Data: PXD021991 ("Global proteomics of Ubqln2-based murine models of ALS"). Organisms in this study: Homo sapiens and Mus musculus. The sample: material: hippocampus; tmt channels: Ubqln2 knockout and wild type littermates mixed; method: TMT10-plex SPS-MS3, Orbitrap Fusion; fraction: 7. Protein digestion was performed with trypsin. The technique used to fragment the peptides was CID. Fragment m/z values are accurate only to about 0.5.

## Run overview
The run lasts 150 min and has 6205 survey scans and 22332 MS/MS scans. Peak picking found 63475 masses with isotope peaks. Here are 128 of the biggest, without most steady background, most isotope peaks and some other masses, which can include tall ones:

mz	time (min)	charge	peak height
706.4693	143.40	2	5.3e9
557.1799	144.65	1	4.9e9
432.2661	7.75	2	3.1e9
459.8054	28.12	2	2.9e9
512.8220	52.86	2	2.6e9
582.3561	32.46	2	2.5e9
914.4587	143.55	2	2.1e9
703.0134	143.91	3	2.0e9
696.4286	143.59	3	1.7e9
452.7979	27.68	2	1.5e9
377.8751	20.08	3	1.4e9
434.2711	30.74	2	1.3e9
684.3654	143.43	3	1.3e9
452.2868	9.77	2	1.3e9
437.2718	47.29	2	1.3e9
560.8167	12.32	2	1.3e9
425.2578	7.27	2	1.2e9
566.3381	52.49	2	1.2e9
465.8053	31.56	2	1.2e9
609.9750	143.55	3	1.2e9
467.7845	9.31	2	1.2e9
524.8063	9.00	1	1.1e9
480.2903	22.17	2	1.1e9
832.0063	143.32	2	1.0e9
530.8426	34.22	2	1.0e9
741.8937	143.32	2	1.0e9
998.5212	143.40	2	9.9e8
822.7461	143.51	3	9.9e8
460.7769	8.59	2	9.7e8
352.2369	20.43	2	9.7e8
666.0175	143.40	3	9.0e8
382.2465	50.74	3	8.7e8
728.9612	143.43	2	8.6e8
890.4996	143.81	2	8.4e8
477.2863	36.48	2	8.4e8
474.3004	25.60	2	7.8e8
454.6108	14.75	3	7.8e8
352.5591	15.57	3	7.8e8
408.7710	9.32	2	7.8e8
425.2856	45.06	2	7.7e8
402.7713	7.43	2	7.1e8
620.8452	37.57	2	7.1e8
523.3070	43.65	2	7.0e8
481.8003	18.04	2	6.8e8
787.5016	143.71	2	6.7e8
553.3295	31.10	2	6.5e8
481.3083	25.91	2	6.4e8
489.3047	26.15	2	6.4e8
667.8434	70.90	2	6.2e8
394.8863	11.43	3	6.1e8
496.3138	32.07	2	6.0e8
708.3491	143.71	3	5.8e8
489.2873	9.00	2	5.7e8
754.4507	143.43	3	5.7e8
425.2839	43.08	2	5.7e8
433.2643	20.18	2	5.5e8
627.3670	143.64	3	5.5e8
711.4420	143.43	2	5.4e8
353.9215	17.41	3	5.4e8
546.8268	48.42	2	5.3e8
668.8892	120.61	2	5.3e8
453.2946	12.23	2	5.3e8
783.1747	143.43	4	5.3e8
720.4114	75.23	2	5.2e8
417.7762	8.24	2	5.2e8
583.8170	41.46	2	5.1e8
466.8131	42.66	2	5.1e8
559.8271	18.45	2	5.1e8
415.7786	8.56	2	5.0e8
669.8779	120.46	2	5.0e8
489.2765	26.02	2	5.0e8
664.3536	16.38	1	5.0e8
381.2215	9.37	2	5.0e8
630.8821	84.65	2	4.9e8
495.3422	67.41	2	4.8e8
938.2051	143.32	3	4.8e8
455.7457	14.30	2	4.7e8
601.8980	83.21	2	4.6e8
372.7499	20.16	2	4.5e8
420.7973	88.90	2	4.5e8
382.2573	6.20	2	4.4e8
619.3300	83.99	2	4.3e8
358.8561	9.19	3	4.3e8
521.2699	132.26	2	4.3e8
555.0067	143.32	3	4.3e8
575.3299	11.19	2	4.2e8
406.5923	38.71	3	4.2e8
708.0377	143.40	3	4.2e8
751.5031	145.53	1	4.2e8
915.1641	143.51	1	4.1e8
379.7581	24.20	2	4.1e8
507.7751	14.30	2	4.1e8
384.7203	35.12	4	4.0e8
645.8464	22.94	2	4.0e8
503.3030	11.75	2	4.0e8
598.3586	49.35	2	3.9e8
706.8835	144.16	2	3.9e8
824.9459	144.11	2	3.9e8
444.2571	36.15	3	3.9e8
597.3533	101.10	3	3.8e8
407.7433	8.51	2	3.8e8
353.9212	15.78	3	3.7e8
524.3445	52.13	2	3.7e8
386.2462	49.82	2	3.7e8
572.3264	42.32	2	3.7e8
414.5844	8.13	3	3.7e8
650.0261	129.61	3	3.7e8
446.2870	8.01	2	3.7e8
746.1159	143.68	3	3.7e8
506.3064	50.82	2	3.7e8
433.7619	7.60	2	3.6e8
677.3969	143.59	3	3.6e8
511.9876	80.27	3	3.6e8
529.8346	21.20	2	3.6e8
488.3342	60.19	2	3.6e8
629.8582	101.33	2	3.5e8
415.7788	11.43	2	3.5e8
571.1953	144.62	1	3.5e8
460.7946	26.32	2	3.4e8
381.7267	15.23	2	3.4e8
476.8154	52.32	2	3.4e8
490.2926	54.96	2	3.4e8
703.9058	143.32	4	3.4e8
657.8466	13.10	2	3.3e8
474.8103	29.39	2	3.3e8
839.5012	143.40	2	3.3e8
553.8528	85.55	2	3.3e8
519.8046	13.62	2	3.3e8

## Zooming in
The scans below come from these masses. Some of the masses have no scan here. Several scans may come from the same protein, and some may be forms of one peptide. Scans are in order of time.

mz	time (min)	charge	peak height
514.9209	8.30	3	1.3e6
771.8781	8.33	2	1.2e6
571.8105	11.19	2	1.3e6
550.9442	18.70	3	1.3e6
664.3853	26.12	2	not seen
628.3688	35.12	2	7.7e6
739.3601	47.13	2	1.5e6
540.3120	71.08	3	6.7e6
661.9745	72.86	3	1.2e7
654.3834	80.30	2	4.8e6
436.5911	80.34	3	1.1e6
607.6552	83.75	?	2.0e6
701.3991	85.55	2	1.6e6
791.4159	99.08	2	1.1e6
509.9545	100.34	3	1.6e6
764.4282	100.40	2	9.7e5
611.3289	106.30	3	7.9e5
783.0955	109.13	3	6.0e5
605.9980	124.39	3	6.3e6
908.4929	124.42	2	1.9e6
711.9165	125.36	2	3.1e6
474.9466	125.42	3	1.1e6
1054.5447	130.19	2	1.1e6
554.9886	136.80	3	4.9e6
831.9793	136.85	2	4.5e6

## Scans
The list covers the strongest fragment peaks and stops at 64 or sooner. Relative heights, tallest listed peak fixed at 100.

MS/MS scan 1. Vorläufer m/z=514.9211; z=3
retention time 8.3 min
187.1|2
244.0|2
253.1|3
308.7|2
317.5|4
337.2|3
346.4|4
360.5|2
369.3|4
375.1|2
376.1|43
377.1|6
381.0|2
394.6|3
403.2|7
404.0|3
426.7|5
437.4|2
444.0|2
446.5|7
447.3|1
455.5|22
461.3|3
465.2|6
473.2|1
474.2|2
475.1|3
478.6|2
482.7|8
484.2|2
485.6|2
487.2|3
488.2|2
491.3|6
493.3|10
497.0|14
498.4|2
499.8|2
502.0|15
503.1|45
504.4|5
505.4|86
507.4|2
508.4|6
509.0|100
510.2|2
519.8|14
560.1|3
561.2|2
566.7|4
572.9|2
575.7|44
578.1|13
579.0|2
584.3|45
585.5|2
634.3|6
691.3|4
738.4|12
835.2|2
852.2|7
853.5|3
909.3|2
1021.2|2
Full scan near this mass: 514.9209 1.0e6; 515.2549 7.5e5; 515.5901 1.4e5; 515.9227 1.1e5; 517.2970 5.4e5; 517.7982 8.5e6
Top candidate: (tmt)-SSSSC(cam)NGEEK(tmt)
Reliability: 99%
From: Transcriptional regulator ATRX (Atrx, Q61687)
Fragment matches: 505.4 [y2], 634.3 [y3], 691.3 [y4], 403.2 [y5++], 491.3 [b3], 578.1 [b4], 738.4 [b5], 852.2 [b6], 426.7 [b6++], 909.3 [b7], 455.5 [b7++], 519.8 [b8++], 584.3 [b9++], 487.2 [y2-H2O], 560.1 [b4-H2O], 376.1 [y1 or a2], 509.0 [p-H2O+++], 561.2 [b4-H2O isotope], 579.0 [b4 isotope]

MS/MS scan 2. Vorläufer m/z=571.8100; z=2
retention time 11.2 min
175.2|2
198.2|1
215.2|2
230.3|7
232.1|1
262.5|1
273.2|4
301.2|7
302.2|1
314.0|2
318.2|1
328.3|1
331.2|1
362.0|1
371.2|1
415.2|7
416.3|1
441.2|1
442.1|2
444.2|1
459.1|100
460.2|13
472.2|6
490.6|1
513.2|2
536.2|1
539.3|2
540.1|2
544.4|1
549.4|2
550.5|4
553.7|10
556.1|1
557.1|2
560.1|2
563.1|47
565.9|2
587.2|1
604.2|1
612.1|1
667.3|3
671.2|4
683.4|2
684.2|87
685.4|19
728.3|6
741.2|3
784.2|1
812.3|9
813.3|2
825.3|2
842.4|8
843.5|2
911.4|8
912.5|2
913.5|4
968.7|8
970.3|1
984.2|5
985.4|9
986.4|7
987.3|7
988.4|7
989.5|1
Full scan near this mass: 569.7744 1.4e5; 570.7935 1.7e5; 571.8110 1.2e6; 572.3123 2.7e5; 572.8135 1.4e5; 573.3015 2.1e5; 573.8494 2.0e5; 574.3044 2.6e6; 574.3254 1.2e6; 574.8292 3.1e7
Top candidate: (tmt)-ANGPDGAVGR
Reliability: 99%
From: Ras-related protein Rab-27A (Rab27a, Q9ERI2)
Fragment matches: 175.2 [y1], 459.1 [y5], 230.3 [y5++], 671.2 [y7], 728.3 [y8], 842.4 [y9], 301.2 [b1], 415.2 [b2], 472.2 [b3], 684.2 [b5], 741.2 [b6], 812.3 [b7], 911.4 [b8], 442.1 [y5-NH3], 825.3 [y9-NH3], 667.3 [b5-NH3], 273.2 [a1], 563.1 [p-H2O++], 416.3 [b2 isotope], 460.2 [y5 isotope], 813.3 [b7 isotope], 843.5 [y9 isotope], 912.5 [b8 isotope]

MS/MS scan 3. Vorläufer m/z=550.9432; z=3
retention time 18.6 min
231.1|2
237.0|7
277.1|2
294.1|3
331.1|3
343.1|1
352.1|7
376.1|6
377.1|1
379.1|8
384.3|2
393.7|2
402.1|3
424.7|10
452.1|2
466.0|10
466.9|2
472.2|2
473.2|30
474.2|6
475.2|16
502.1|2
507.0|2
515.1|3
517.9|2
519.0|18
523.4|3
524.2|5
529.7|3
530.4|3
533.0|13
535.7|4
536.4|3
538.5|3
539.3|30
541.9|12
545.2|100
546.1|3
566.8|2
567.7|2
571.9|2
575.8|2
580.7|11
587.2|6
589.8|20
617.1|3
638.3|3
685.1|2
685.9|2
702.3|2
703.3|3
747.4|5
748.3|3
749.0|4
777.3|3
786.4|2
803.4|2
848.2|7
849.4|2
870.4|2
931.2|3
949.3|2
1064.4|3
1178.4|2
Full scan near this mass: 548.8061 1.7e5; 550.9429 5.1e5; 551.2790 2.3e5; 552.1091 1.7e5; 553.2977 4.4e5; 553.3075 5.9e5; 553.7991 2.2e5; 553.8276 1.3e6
Top candidate: (tmt)-NSADC(cam)ATDNPK(tmt)
Reliability: 99%
From: Transcriptional regulator ATRX (Atrx, Q61687)
Fragment matches: 376.1 [y1], 473.2 [y2], 237.0 [y2++], 587.2 [y3], 294.1 [y3++], 702.3 [y4], 402.1 [y5++], 617.1 [b4], 777.3 [b5], 848.2 [b6], 424.7 [b6++], 949.3 [b7], 475.2 [b7++], 1064.4 [b8], 533.0 [b8++], 1178.4 [b9], 589.8 [b9++], 638.3 [b10++], 466.0 [b7-H2O++], 580.7 [b9-H2O++], 545.2 [p-H2O+++], 377.1 [y1 isotope]

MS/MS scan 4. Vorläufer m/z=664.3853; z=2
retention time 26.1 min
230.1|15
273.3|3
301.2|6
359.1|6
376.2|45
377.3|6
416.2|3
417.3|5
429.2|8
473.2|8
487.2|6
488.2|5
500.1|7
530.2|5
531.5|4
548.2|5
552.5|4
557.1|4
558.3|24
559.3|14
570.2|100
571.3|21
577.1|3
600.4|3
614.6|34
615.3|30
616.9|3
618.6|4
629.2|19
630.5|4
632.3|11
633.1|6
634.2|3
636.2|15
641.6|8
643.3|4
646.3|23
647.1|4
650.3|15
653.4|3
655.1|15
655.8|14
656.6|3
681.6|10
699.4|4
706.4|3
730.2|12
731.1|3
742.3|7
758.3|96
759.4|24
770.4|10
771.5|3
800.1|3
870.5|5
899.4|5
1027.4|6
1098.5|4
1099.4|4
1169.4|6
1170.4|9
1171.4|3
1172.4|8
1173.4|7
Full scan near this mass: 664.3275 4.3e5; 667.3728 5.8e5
Top candidate: (tmt)-AQEAEPPK(tmt)
Reliability: 99%
From: Protein unc-13 homolog A (Unc13a, Q4KUS2)
Fragment matches: 376.2 [y1], 473.2 [y2], 570.2 [y3], 699.4 [y4], 770.4 [y5], 899.4 [y6], 301.2 [b1], 429.2 [b2], 558.3 [b3], 629.2 [b4], 758.3 [b5], 359.1 [y1-NH3], 530.2 [a3], 655.1 [p-H2O++], 377.3 [y1 isotope], 571.3 [y3 isotope], 759.4 [b5 isotope], 771.5 [y5 isotope]

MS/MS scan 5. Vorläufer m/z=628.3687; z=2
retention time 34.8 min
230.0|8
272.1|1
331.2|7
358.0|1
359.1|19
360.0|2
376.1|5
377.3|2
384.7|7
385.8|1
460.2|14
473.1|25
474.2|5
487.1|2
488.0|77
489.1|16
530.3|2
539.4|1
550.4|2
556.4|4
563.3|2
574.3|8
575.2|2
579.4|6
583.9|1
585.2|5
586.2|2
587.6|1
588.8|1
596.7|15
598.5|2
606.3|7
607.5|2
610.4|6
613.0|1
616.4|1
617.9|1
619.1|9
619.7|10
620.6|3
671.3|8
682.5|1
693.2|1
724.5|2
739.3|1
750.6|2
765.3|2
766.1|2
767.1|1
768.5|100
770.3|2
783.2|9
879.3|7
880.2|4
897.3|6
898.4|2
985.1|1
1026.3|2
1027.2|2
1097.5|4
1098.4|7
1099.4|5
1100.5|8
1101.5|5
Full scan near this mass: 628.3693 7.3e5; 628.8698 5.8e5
Top candidate: (tmt)-EEPPTPK(tmt)
Reliability: 99%
From: Formin-like protein 1 (Fmnl1, Q9JL26)
Fragment matches: 376.1 [y1], 473.1 [y2], 574.3 [y3], 671.3 [y4], 768.5 [y5], 384.7 [y5++], 897.3 [y6], 359.1 [b1], 488.0 [b2], 585.2 [b3], 783.2 [b5], 879.3 [y6-H2O], 331.2 [a1], 460.2 [a2], 619.1 [p-H2O++], 360.0 [b1 isotope], 474.2 [y2 isotope], 489.1 [b2 isotope], 575.2 [y3 isotope], 586.2 [b3 isotope], 898.4 [y6 isotope]

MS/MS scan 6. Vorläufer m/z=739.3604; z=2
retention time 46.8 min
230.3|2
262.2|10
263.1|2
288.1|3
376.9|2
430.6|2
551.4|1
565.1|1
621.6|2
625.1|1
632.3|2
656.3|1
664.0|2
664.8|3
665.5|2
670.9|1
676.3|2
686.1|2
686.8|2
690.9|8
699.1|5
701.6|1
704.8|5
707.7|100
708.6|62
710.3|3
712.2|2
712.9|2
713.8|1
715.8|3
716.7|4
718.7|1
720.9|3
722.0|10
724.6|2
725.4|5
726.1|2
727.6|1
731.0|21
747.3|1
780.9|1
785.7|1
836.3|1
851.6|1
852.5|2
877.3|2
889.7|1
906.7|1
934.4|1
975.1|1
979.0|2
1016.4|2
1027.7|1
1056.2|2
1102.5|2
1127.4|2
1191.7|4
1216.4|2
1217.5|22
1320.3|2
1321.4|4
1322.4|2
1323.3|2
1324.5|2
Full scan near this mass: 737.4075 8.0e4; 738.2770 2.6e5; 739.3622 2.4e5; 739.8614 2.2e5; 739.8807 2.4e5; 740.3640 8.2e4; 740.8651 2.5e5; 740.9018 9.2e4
Top candidate: (tmt)-FNSVSSYSDSR
Reliability: 90%
From: Nitric oxide synthase 1 (Nos1, Q9Z0J4)
Fragment matches: 262.2 [y2], 1216.4 [b9]

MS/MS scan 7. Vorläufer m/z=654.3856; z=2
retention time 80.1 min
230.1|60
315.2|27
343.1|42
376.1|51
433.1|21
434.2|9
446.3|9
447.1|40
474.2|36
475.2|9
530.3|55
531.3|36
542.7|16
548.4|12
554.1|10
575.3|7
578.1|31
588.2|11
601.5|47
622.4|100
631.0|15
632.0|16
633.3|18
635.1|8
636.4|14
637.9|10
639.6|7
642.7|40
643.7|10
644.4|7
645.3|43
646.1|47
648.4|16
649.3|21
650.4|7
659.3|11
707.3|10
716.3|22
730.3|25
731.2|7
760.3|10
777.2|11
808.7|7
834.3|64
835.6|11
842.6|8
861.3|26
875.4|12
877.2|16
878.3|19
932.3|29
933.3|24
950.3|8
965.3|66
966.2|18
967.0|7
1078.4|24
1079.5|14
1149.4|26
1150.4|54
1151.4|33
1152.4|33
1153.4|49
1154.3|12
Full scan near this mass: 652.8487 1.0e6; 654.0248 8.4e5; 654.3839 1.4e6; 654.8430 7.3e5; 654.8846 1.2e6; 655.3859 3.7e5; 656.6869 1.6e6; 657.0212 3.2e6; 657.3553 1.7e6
Top candidate: (tmt)-LMGQAMAK(tmt)
Reliability: 99%
From: Nitric oxide synthase 1 (Nos1, Q9Z0J4)
Fragment matches: 376.1 [y1], 447.1 [y2], 578.1 [y3], 649.3 [y4], 777.2 [y5], 834.3 [y6], 965.3 [y7], 343.1 [b1], 474.2 [b2], 659.3 [b4], 730.3 [b5], 861.3 [b6], 932.3 [b7], 760.3 [y5-NH3], 315.2 [a1], 446.3 [a2], 645.3 [p-H2O++], 646.1 [p-NH3++], 475.2 [b2 isotope], 650.4 [y4 isotope], 731.2 [b5 isotope], 966.2 [y7 isotope]

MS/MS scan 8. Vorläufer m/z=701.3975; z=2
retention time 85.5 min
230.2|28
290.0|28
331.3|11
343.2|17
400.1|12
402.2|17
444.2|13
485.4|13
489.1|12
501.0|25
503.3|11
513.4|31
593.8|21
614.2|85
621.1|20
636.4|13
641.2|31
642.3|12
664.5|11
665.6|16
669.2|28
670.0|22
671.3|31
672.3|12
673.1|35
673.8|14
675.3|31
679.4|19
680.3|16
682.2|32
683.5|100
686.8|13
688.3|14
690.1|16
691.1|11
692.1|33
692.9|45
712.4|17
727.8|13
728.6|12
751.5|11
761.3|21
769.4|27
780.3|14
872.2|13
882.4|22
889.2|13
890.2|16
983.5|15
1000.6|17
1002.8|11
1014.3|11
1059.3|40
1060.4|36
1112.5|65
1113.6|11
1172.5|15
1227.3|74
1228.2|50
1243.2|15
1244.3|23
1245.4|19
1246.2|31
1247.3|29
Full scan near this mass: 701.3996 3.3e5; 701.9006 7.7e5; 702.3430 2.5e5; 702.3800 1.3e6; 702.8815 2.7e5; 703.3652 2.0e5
Top candidate: (tmt)-LGLQAGLTEDR
Reliability: 99%
From: Malignant fibrous histiocytoma-amplified sequence 1 homolog (Mfhas1, Q3V1N1)
Fragment matches: 290.0 [y2], 690.1 [y6], 761.3 [y7], 889.2 [y8], 1059.3 [y10], 343.2 [b1], 400.1 [b2], 513.4 [b3], 641.2 [b4], 712.4 [b5], 769.4 [b6], 882.4 [b7], 983.5 [b8], 1112.5 [b9], 1227.3 [b10], 872.2 [y8-NH3], 692.1 [p-H2O++], 642.3 [b4 isotope], 1113.6 [b9 isotope], 1228.2 [b10 isotope]

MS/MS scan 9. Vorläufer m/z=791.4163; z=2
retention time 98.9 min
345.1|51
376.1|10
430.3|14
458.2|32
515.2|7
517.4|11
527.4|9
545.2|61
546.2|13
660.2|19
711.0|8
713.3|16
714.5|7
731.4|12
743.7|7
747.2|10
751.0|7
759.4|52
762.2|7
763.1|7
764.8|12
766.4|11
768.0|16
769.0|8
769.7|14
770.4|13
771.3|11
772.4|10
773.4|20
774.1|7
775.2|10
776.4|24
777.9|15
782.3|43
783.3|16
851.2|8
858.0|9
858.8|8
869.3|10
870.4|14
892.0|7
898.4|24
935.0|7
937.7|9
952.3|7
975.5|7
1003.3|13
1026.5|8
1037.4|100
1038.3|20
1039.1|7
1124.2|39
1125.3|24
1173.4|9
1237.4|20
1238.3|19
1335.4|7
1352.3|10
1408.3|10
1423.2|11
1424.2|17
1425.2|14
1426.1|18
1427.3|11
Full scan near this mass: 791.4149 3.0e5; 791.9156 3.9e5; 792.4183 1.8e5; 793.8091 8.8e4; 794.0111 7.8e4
Top candidate: (tmt)-DLSPAGQQFSFR
Reliability: 99%
From: Cadherin-12 (Cdh12, Q5RJH3)
Fragment matches: 869.3 [y7], 1037.4 [y9], 1124.2 [y10], 1237.4 [y11], 345.1 [b1], 458.2 [b2], 545.2 [b3], 713.3 [b5], 770.4 [b6], 898.4 [b7], 1026.5 [b8], 1173.4 [b9], 430.3 [a2], 870.4 [a7], 782.3 [p-H2O++], 546.2 [b3 isotope], 714.5 [b5 isotope], 1038.3 [y9 isotope], 1125.3 [y10 isotope], 1238.3 [y11 isotope]

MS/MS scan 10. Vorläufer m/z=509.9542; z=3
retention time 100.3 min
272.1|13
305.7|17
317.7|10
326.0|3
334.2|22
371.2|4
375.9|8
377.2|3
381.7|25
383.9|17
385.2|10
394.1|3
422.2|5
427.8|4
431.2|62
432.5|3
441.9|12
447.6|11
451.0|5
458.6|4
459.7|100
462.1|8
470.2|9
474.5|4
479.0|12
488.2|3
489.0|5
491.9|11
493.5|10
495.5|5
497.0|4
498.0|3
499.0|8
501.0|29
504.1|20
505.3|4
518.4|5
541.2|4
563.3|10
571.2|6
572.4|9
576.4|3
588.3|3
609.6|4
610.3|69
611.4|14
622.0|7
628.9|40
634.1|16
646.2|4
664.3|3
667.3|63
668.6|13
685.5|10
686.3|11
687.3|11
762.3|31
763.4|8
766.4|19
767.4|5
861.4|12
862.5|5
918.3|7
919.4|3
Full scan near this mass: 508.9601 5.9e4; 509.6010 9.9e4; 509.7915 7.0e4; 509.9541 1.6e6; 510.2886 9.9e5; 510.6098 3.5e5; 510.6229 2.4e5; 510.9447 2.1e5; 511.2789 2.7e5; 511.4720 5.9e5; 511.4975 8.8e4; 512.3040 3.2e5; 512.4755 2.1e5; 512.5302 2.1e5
Top candidate: (tmt)-FDAAQVGPQIPR
Reliability: 99%
From: F-box/LRR-repeat protein 15 (Fbxl15, Q91W61)
Fragment matches: 272.1 [y2], 385.2 [y3], 610.3 [y5], 305.7 [y5++], 667.3 [y6], 334.2 [y6++], 766.4 [y7], 383.9 [y7++], 447.6 [y8++], 576.4 [y11++], 377.2 [b1], 634.1 [b4], 762.3 [b5], 861.4 [b6], 431.2 [b6++], 918.3 [b7], 459.7 [b7++], 572.4 [b9++], 628.9 [b10++], 422.2 [b6-H2O++], 563.3 [b9-H2O++ or b3], 504.1 [p-H2O+++], 611.4 [y5 isotope], 763.4 [b5 isotope], 767.4 [y7 isotope], 862.5 [b6 isotope], 919.4 [b7 isotope]

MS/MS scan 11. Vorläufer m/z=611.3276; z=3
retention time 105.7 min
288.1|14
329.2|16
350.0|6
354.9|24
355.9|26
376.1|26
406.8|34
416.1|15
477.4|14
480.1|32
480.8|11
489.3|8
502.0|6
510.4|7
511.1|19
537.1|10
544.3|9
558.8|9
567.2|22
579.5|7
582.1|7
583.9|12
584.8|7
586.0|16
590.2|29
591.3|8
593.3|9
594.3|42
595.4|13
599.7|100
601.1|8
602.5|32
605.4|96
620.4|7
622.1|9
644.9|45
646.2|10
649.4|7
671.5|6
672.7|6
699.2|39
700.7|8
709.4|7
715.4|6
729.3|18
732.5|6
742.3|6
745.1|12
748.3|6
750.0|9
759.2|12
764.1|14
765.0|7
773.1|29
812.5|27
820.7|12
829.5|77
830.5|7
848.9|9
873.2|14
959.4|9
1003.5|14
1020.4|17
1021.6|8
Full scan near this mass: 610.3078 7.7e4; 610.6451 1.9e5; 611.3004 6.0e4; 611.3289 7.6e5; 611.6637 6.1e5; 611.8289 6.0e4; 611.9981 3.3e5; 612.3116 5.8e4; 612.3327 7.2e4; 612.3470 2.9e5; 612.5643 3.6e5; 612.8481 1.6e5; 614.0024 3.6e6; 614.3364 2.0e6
Top candidate: (tmt)-VPC(cam)ILM(ox)NNTQQLR
Reliability: 99%
From: Protein unc-13 homolog A (Unc13a, Q4KUS2)
Fragment matches: 288.1 [y2], 416.1 [y3], 544.3 [y4], 759.2 [y6], 873.2 [y7], 1020.4 [y8], 511.1 [y8++], 567.2 [y9++], 329.2 [b1], 699.2 [b4], 812.5 [b5], 406.8 [b5++], 959.4 [b6], 480.1 [b6++], 537.1 [b7++], 594.3 [b8++], 644.9 [b9++], 773.1 [b11++], 829.5 [b12++], 742.3 [y6-NH3], 605.4 [p-H2O+++]

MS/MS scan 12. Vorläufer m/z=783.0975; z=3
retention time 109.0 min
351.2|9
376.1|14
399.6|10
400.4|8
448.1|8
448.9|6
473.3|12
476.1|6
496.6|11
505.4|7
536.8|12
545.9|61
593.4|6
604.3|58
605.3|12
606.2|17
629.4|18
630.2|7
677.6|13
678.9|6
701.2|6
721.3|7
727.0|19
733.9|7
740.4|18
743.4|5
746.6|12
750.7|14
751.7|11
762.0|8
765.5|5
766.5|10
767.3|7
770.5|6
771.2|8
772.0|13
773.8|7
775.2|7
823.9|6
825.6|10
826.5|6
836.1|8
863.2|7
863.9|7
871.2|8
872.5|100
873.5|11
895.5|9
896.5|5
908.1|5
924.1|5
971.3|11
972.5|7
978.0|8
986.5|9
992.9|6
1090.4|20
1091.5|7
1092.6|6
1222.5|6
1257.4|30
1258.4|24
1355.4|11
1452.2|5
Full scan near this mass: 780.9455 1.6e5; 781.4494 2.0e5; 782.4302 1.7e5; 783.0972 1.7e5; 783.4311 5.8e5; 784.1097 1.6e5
Top candidate: (tmt)-VFQPPPPPPAPSGDGATEK(tmt)
Reliability: 99%
From: Neurabin-2 (Ppp1r9b, Q6R891)
Fragment matches: 376.1 [y1], 606.2 [y3], 1090.4 [y9], 545.9 [y9++], 1355.4 [y12], 727.0 [y13++], 775.2 [y14++], 823.9 [y15++], 872.5 [y16++], 476.1 [b2], 604.3 [b3], 701.2 [b4], 351.2 [b4++], 399.6 [b5++], 895.5 [b6], 1257.4 [b10], 629.4 [b10++], 721.3 [b12++], 836.1 [b15++], 871.2 [b16++], 986.5 [b18++], 536.8 [y9-H2O++], 766.5 [y14-H2O++], 448.1 [a2 or b6++], 605.3 [b3 isotope], 896.5 [b6 isotope], 1091.5 [y9 isotope]

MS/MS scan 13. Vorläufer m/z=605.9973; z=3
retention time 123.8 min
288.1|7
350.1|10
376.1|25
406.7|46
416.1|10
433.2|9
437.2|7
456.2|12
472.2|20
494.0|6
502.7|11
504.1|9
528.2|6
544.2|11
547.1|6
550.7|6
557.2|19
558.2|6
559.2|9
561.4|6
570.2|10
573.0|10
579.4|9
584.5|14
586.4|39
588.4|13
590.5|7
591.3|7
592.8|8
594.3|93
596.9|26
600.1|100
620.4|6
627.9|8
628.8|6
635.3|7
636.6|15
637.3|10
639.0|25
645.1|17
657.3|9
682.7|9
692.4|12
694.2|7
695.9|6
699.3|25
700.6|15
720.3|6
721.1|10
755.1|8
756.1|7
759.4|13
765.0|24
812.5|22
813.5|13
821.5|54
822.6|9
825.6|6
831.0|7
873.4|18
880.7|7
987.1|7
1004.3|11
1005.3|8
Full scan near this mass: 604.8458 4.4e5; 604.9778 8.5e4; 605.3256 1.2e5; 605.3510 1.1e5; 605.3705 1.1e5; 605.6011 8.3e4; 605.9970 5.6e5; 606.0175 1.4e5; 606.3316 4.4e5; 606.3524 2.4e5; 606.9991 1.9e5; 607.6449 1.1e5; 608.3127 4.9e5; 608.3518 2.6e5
Compared with scan 11, this peptide measures about 15.99 Da lighter. The peaks in common include scan 11's b4, b5, b5++, y2, y3, y4, y6 and y7. Moved by the same mass, divided by the ion's charge: scan 11's b6++ to 472.2, b9++ to 637.3, b11++ to 765.0, b12++ to 821.5, y8++ to 502.7.
Top candidate: (tmt)-VPC(cam)ILMNNTQQLR
Reliability: 99%
From: Protein unc-13 homolog A (Unc13a, Q4KUS2)
Fragment matches: 288.1 [y2], 416.1 [y3], 544.2 [y4], 645.1 [y5], 759.4 [y6], 873.4 [y7], 437.2 [y7++], 502.7 [y8++], 559.2 [y9++], 695.9 [y11++], 699.3 [b4], 812.5 [b5], 406.7 [b5++], 472.2 [b6++], 637.3 [b9++], 765.0 [b11++], 821.5 [b12++], 627.9 [b9-H2O++], 586.4 [b3 or b8++], 600.1 [p-H2O+++], 813.5 [b5 isotope]

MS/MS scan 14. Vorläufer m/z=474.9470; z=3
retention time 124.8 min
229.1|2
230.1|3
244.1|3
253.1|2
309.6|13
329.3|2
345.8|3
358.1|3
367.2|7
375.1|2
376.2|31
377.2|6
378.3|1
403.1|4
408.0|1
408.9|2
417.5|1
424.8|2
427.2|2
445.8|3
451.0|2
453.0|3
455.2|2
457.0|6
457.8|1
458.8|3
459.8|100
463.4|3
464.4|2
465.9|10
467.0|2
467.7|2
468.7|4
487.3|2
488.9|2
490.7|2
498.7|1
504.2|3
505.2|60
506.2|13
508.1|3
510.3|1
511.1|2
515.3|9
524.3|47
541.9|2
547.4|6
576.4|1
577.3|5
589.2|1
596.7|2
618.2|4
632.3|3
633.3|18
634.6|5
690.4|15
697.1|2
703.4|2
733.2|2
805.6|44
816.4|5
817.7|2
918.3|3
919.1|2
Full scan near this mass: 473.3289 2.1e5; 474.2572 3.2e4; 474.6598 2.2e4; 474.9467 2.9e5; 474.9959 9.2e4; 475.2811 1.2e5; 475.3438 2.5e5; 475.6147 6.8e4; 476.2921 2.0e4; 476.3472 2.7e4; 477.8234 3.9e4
Top candidate: (tmt)-FEALDIEK(tmt)
Reliability: 99%
From: Myosin phosphatase Rho-interacting protein (Mprip, Q5SWZ5)
Fragment matches: 376.2 [y1], 505.2 [y2], 618.2 [y3], 309.6 [y3++], 367.2 [y4++], 577.3 [b3], 690.4 [b4], 345.8 [b4++], 805.6 [b5], 403.1 [b5++], 487.3 [y2-H2O], 515.3 [b7-H2O++ or y7-NH3++], 524.3 [b7++ or y7++]

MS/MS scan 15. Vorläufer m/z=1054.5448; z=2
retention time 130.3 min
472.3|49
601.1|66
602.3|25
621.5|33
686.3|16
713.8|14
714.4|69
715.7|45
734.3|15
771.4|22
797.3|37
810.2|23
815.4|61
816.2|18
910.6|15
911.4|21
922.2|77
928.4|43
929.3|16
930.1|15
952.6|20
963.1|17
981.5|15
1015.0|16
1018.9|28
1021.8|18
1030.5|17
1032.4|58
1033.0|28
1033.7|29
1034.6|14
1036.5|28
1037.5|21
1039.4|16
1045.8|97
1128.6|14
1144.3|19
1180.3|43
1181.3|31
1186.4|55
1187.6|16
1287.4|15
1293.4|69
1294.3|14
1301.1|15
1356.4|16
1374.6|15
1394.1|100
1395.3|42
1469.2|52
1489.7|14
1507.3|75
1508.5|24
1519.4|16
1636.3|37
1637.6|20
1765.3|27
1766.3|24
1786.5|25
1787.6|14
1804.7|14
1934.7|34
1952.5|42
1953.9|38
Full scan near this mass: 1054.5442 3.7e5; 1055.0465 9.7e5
Top candidate: (tmt)-LEELTLEETSISTEER
Reliability: 99%
From: N-alpha-acetyltransferase 25, NatB auxiliary subunit (Naa25, Q8BWZ3)
Fragment matches: 734.3 [y6], 922.2 [y8], 1180.3 [y10], 1293.4 [y11], 1507.3 [y13], 1636.3 [y14], 472.3 [b2], 601.1 [b3], 714.4 [b4], 815.4 [b5], 928.4 [b6], 1186.4 [b8], 1287.4 [b9], 1374.6 [b10], 1804.7 [b14], 797.3 [b5-H2O], 1039.4 [b7-H2O], 1356.4 [b10-H2O], 686.3 [a4], 1045.8 [p-H2O++], 602.3 [b3 isotope], 816.2 [b5 isotope], 929.3 [b6 isotope], 1181.3 [y10 isotope], 1187.6 [b8 isotope], 1294.3 [y11 isotope], 1508.5 [y13 isotope]

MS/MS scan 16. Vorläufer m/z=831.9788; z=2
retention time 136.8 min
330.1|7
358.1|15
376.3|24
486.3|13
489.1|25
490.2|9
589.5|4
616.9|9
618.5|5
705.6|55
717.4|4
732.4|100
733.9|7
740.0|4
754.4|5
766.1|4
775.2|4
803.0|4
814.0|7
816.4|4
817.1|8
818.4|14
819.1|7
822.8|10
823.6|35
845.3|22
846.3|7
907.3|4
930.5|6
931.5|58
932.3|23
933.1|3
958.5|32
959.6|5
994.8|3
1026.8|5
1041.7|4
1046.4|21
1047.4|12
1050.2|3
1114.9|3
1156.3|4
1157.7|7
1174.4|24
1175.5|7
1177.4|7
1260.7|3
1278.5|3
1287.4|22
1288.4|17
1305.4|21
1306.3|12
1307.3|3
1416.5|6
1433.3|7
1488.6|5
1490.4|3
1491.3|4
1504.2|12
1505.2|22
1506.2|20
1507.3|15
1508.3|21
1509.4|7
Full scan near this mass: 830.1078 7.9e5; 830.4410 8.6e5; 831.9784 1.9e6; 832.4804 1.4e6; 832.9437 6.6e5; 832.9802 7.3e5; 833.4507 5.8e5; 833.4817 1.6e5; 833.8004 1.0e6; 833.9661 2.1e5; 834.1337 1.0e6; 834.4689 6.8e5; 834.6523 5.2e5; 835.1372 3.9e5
Top candidate: (tmt)-QQMDLISELK(tmt)
Reliability: 99%
From: Formin-like protein 1 (Fmnl1, Q9JL26)
Fragment matches: 376.3 [y1], 489.1 [y2], 618.5 [y3], 705.6 [y4], 818.4 [y5], 931.5 [y6], 1046.4 [y7], 1177.4 [y8], 1305.4 [y9], 358.1 [b1], 486.3 [b2], 616.9 [b3], 732.4 [b4], 845.3 [b5], 958.5 [b6], 1174.4 [b8], 1287.4 [b9], 330.1 [a1], 930.5 [a6], 822.8 [p-H2O++], 490.2 [y2 isotope], 846.3 [b5 isotope], 932.3 [y6 isotope], 959.6 [b6 isotope], 1047.4 [y7 isotope], 1175.5 [b8 isotope], 1288.4 [b9 isotope], 1306.3 [y9 isotope]

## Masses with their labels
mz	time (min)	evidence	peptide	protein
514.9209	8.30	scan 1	(tmt)-SSSSC(cam)NGEEK(tmt)	Atrx
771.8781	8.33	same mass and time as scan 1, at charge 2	(tmt)-SSSSC(cam)NGEEK(tmt)	Atrx
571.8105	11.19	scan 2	(tmt)-ANGPDGAVGR	Rab27a
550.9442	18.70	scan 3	(tmt)-NSADC(cam)ATDNPK(tmt)	Atrx
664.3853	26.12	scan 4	(tmt)-AQEAEPPK(tmt)	Unc13a
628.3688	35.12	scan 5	(tmt)-EEPPTPK(tmt)	Fmnl1
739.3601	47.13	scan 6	(tmt)-FNSVSSYSDSR	Nos1
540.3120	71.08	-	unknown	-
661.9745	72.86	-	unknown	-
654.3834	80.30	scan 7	(tmt)-LMGQAMAK(tmt)	Nos1
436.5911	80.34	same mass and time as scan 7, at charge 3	(tmt)-LMGQAMAK(tmt)	Nos1
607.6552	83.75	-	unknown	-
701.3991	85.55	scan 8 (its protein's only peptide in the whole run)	(tmt)-LGLQAGLTEDR	Mfhas1 (rests on one peptide)
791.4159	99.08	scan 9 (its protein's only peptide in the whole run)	(tmt)-DLSPAGQQFSFR	Cdh12 (rests on one peptide)
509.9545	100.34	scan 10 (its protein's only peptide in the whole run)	(tmt)-FDAAQVGPQIPR	Fbxl15 (rests on one peptide)
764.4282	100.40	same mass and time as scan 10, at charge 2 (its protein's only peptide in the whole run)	(tmt)-FDAAQVGPQIPR	Fbxl15 (rests on one peptide)
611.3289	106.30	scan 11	(tmt)-VPC(cam)ILM(ox)NNTQQLR	Unc13a
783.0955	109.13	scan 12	(tmt)-VFQPPPPPPAPSGDGATEK(tmt)	Ppp1r9b
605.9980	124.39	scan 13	(tmt)-VPC(cam)ILMNNTQQLR	Unc13a
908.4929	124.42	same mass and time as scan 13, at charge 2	(tmt)-VPC(cam)ILMNNTQQLR	Unc13a
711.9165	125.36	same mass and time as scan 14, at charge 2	(tmt)-FEALDIEK(tmt)	Mprip
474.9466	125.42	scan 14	(tmt)-FEALDIEK(tmt)	Mprip
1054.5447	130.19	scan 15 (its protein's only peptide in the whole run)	(tmt)-LEELTLEETSISTEER	Naa25 (rests on one peptide)
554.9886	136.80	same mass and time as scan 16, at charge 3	(tmt)-QQMDLISELK(tmt)	Fmnl1
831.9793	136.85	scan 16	(tmt)-QQMDLISELK(tmt)	Fmnl1

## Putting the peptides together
- Scans 1 and 3: 2 peptides of Transcriptional regulator ATRX (Atrx, Q61687). These scans cover residues 319-328 and 690-700 of its 2476 residues.
- Scans 4, 11 and 13: 2 peptides of Protein unc-13 homolog A (Unc13a, Q4KUS2). These scans cover residues 426-433 and 1260-1272 of its 1712 residues.
- Scans 5 and 16: 2 peptides of Formin-like protein 1 (Fmnl1, Q9JL26). These scans cover residues 1014-1020 and 1028-1037 of its 1094 residues.
- Scans 6 and 7: 2 peptides of Nitric oxide synthase 1 (Nos1, Q9Z0J4). These scans cover residues 744-751 and 845-855 of its 1429 residues.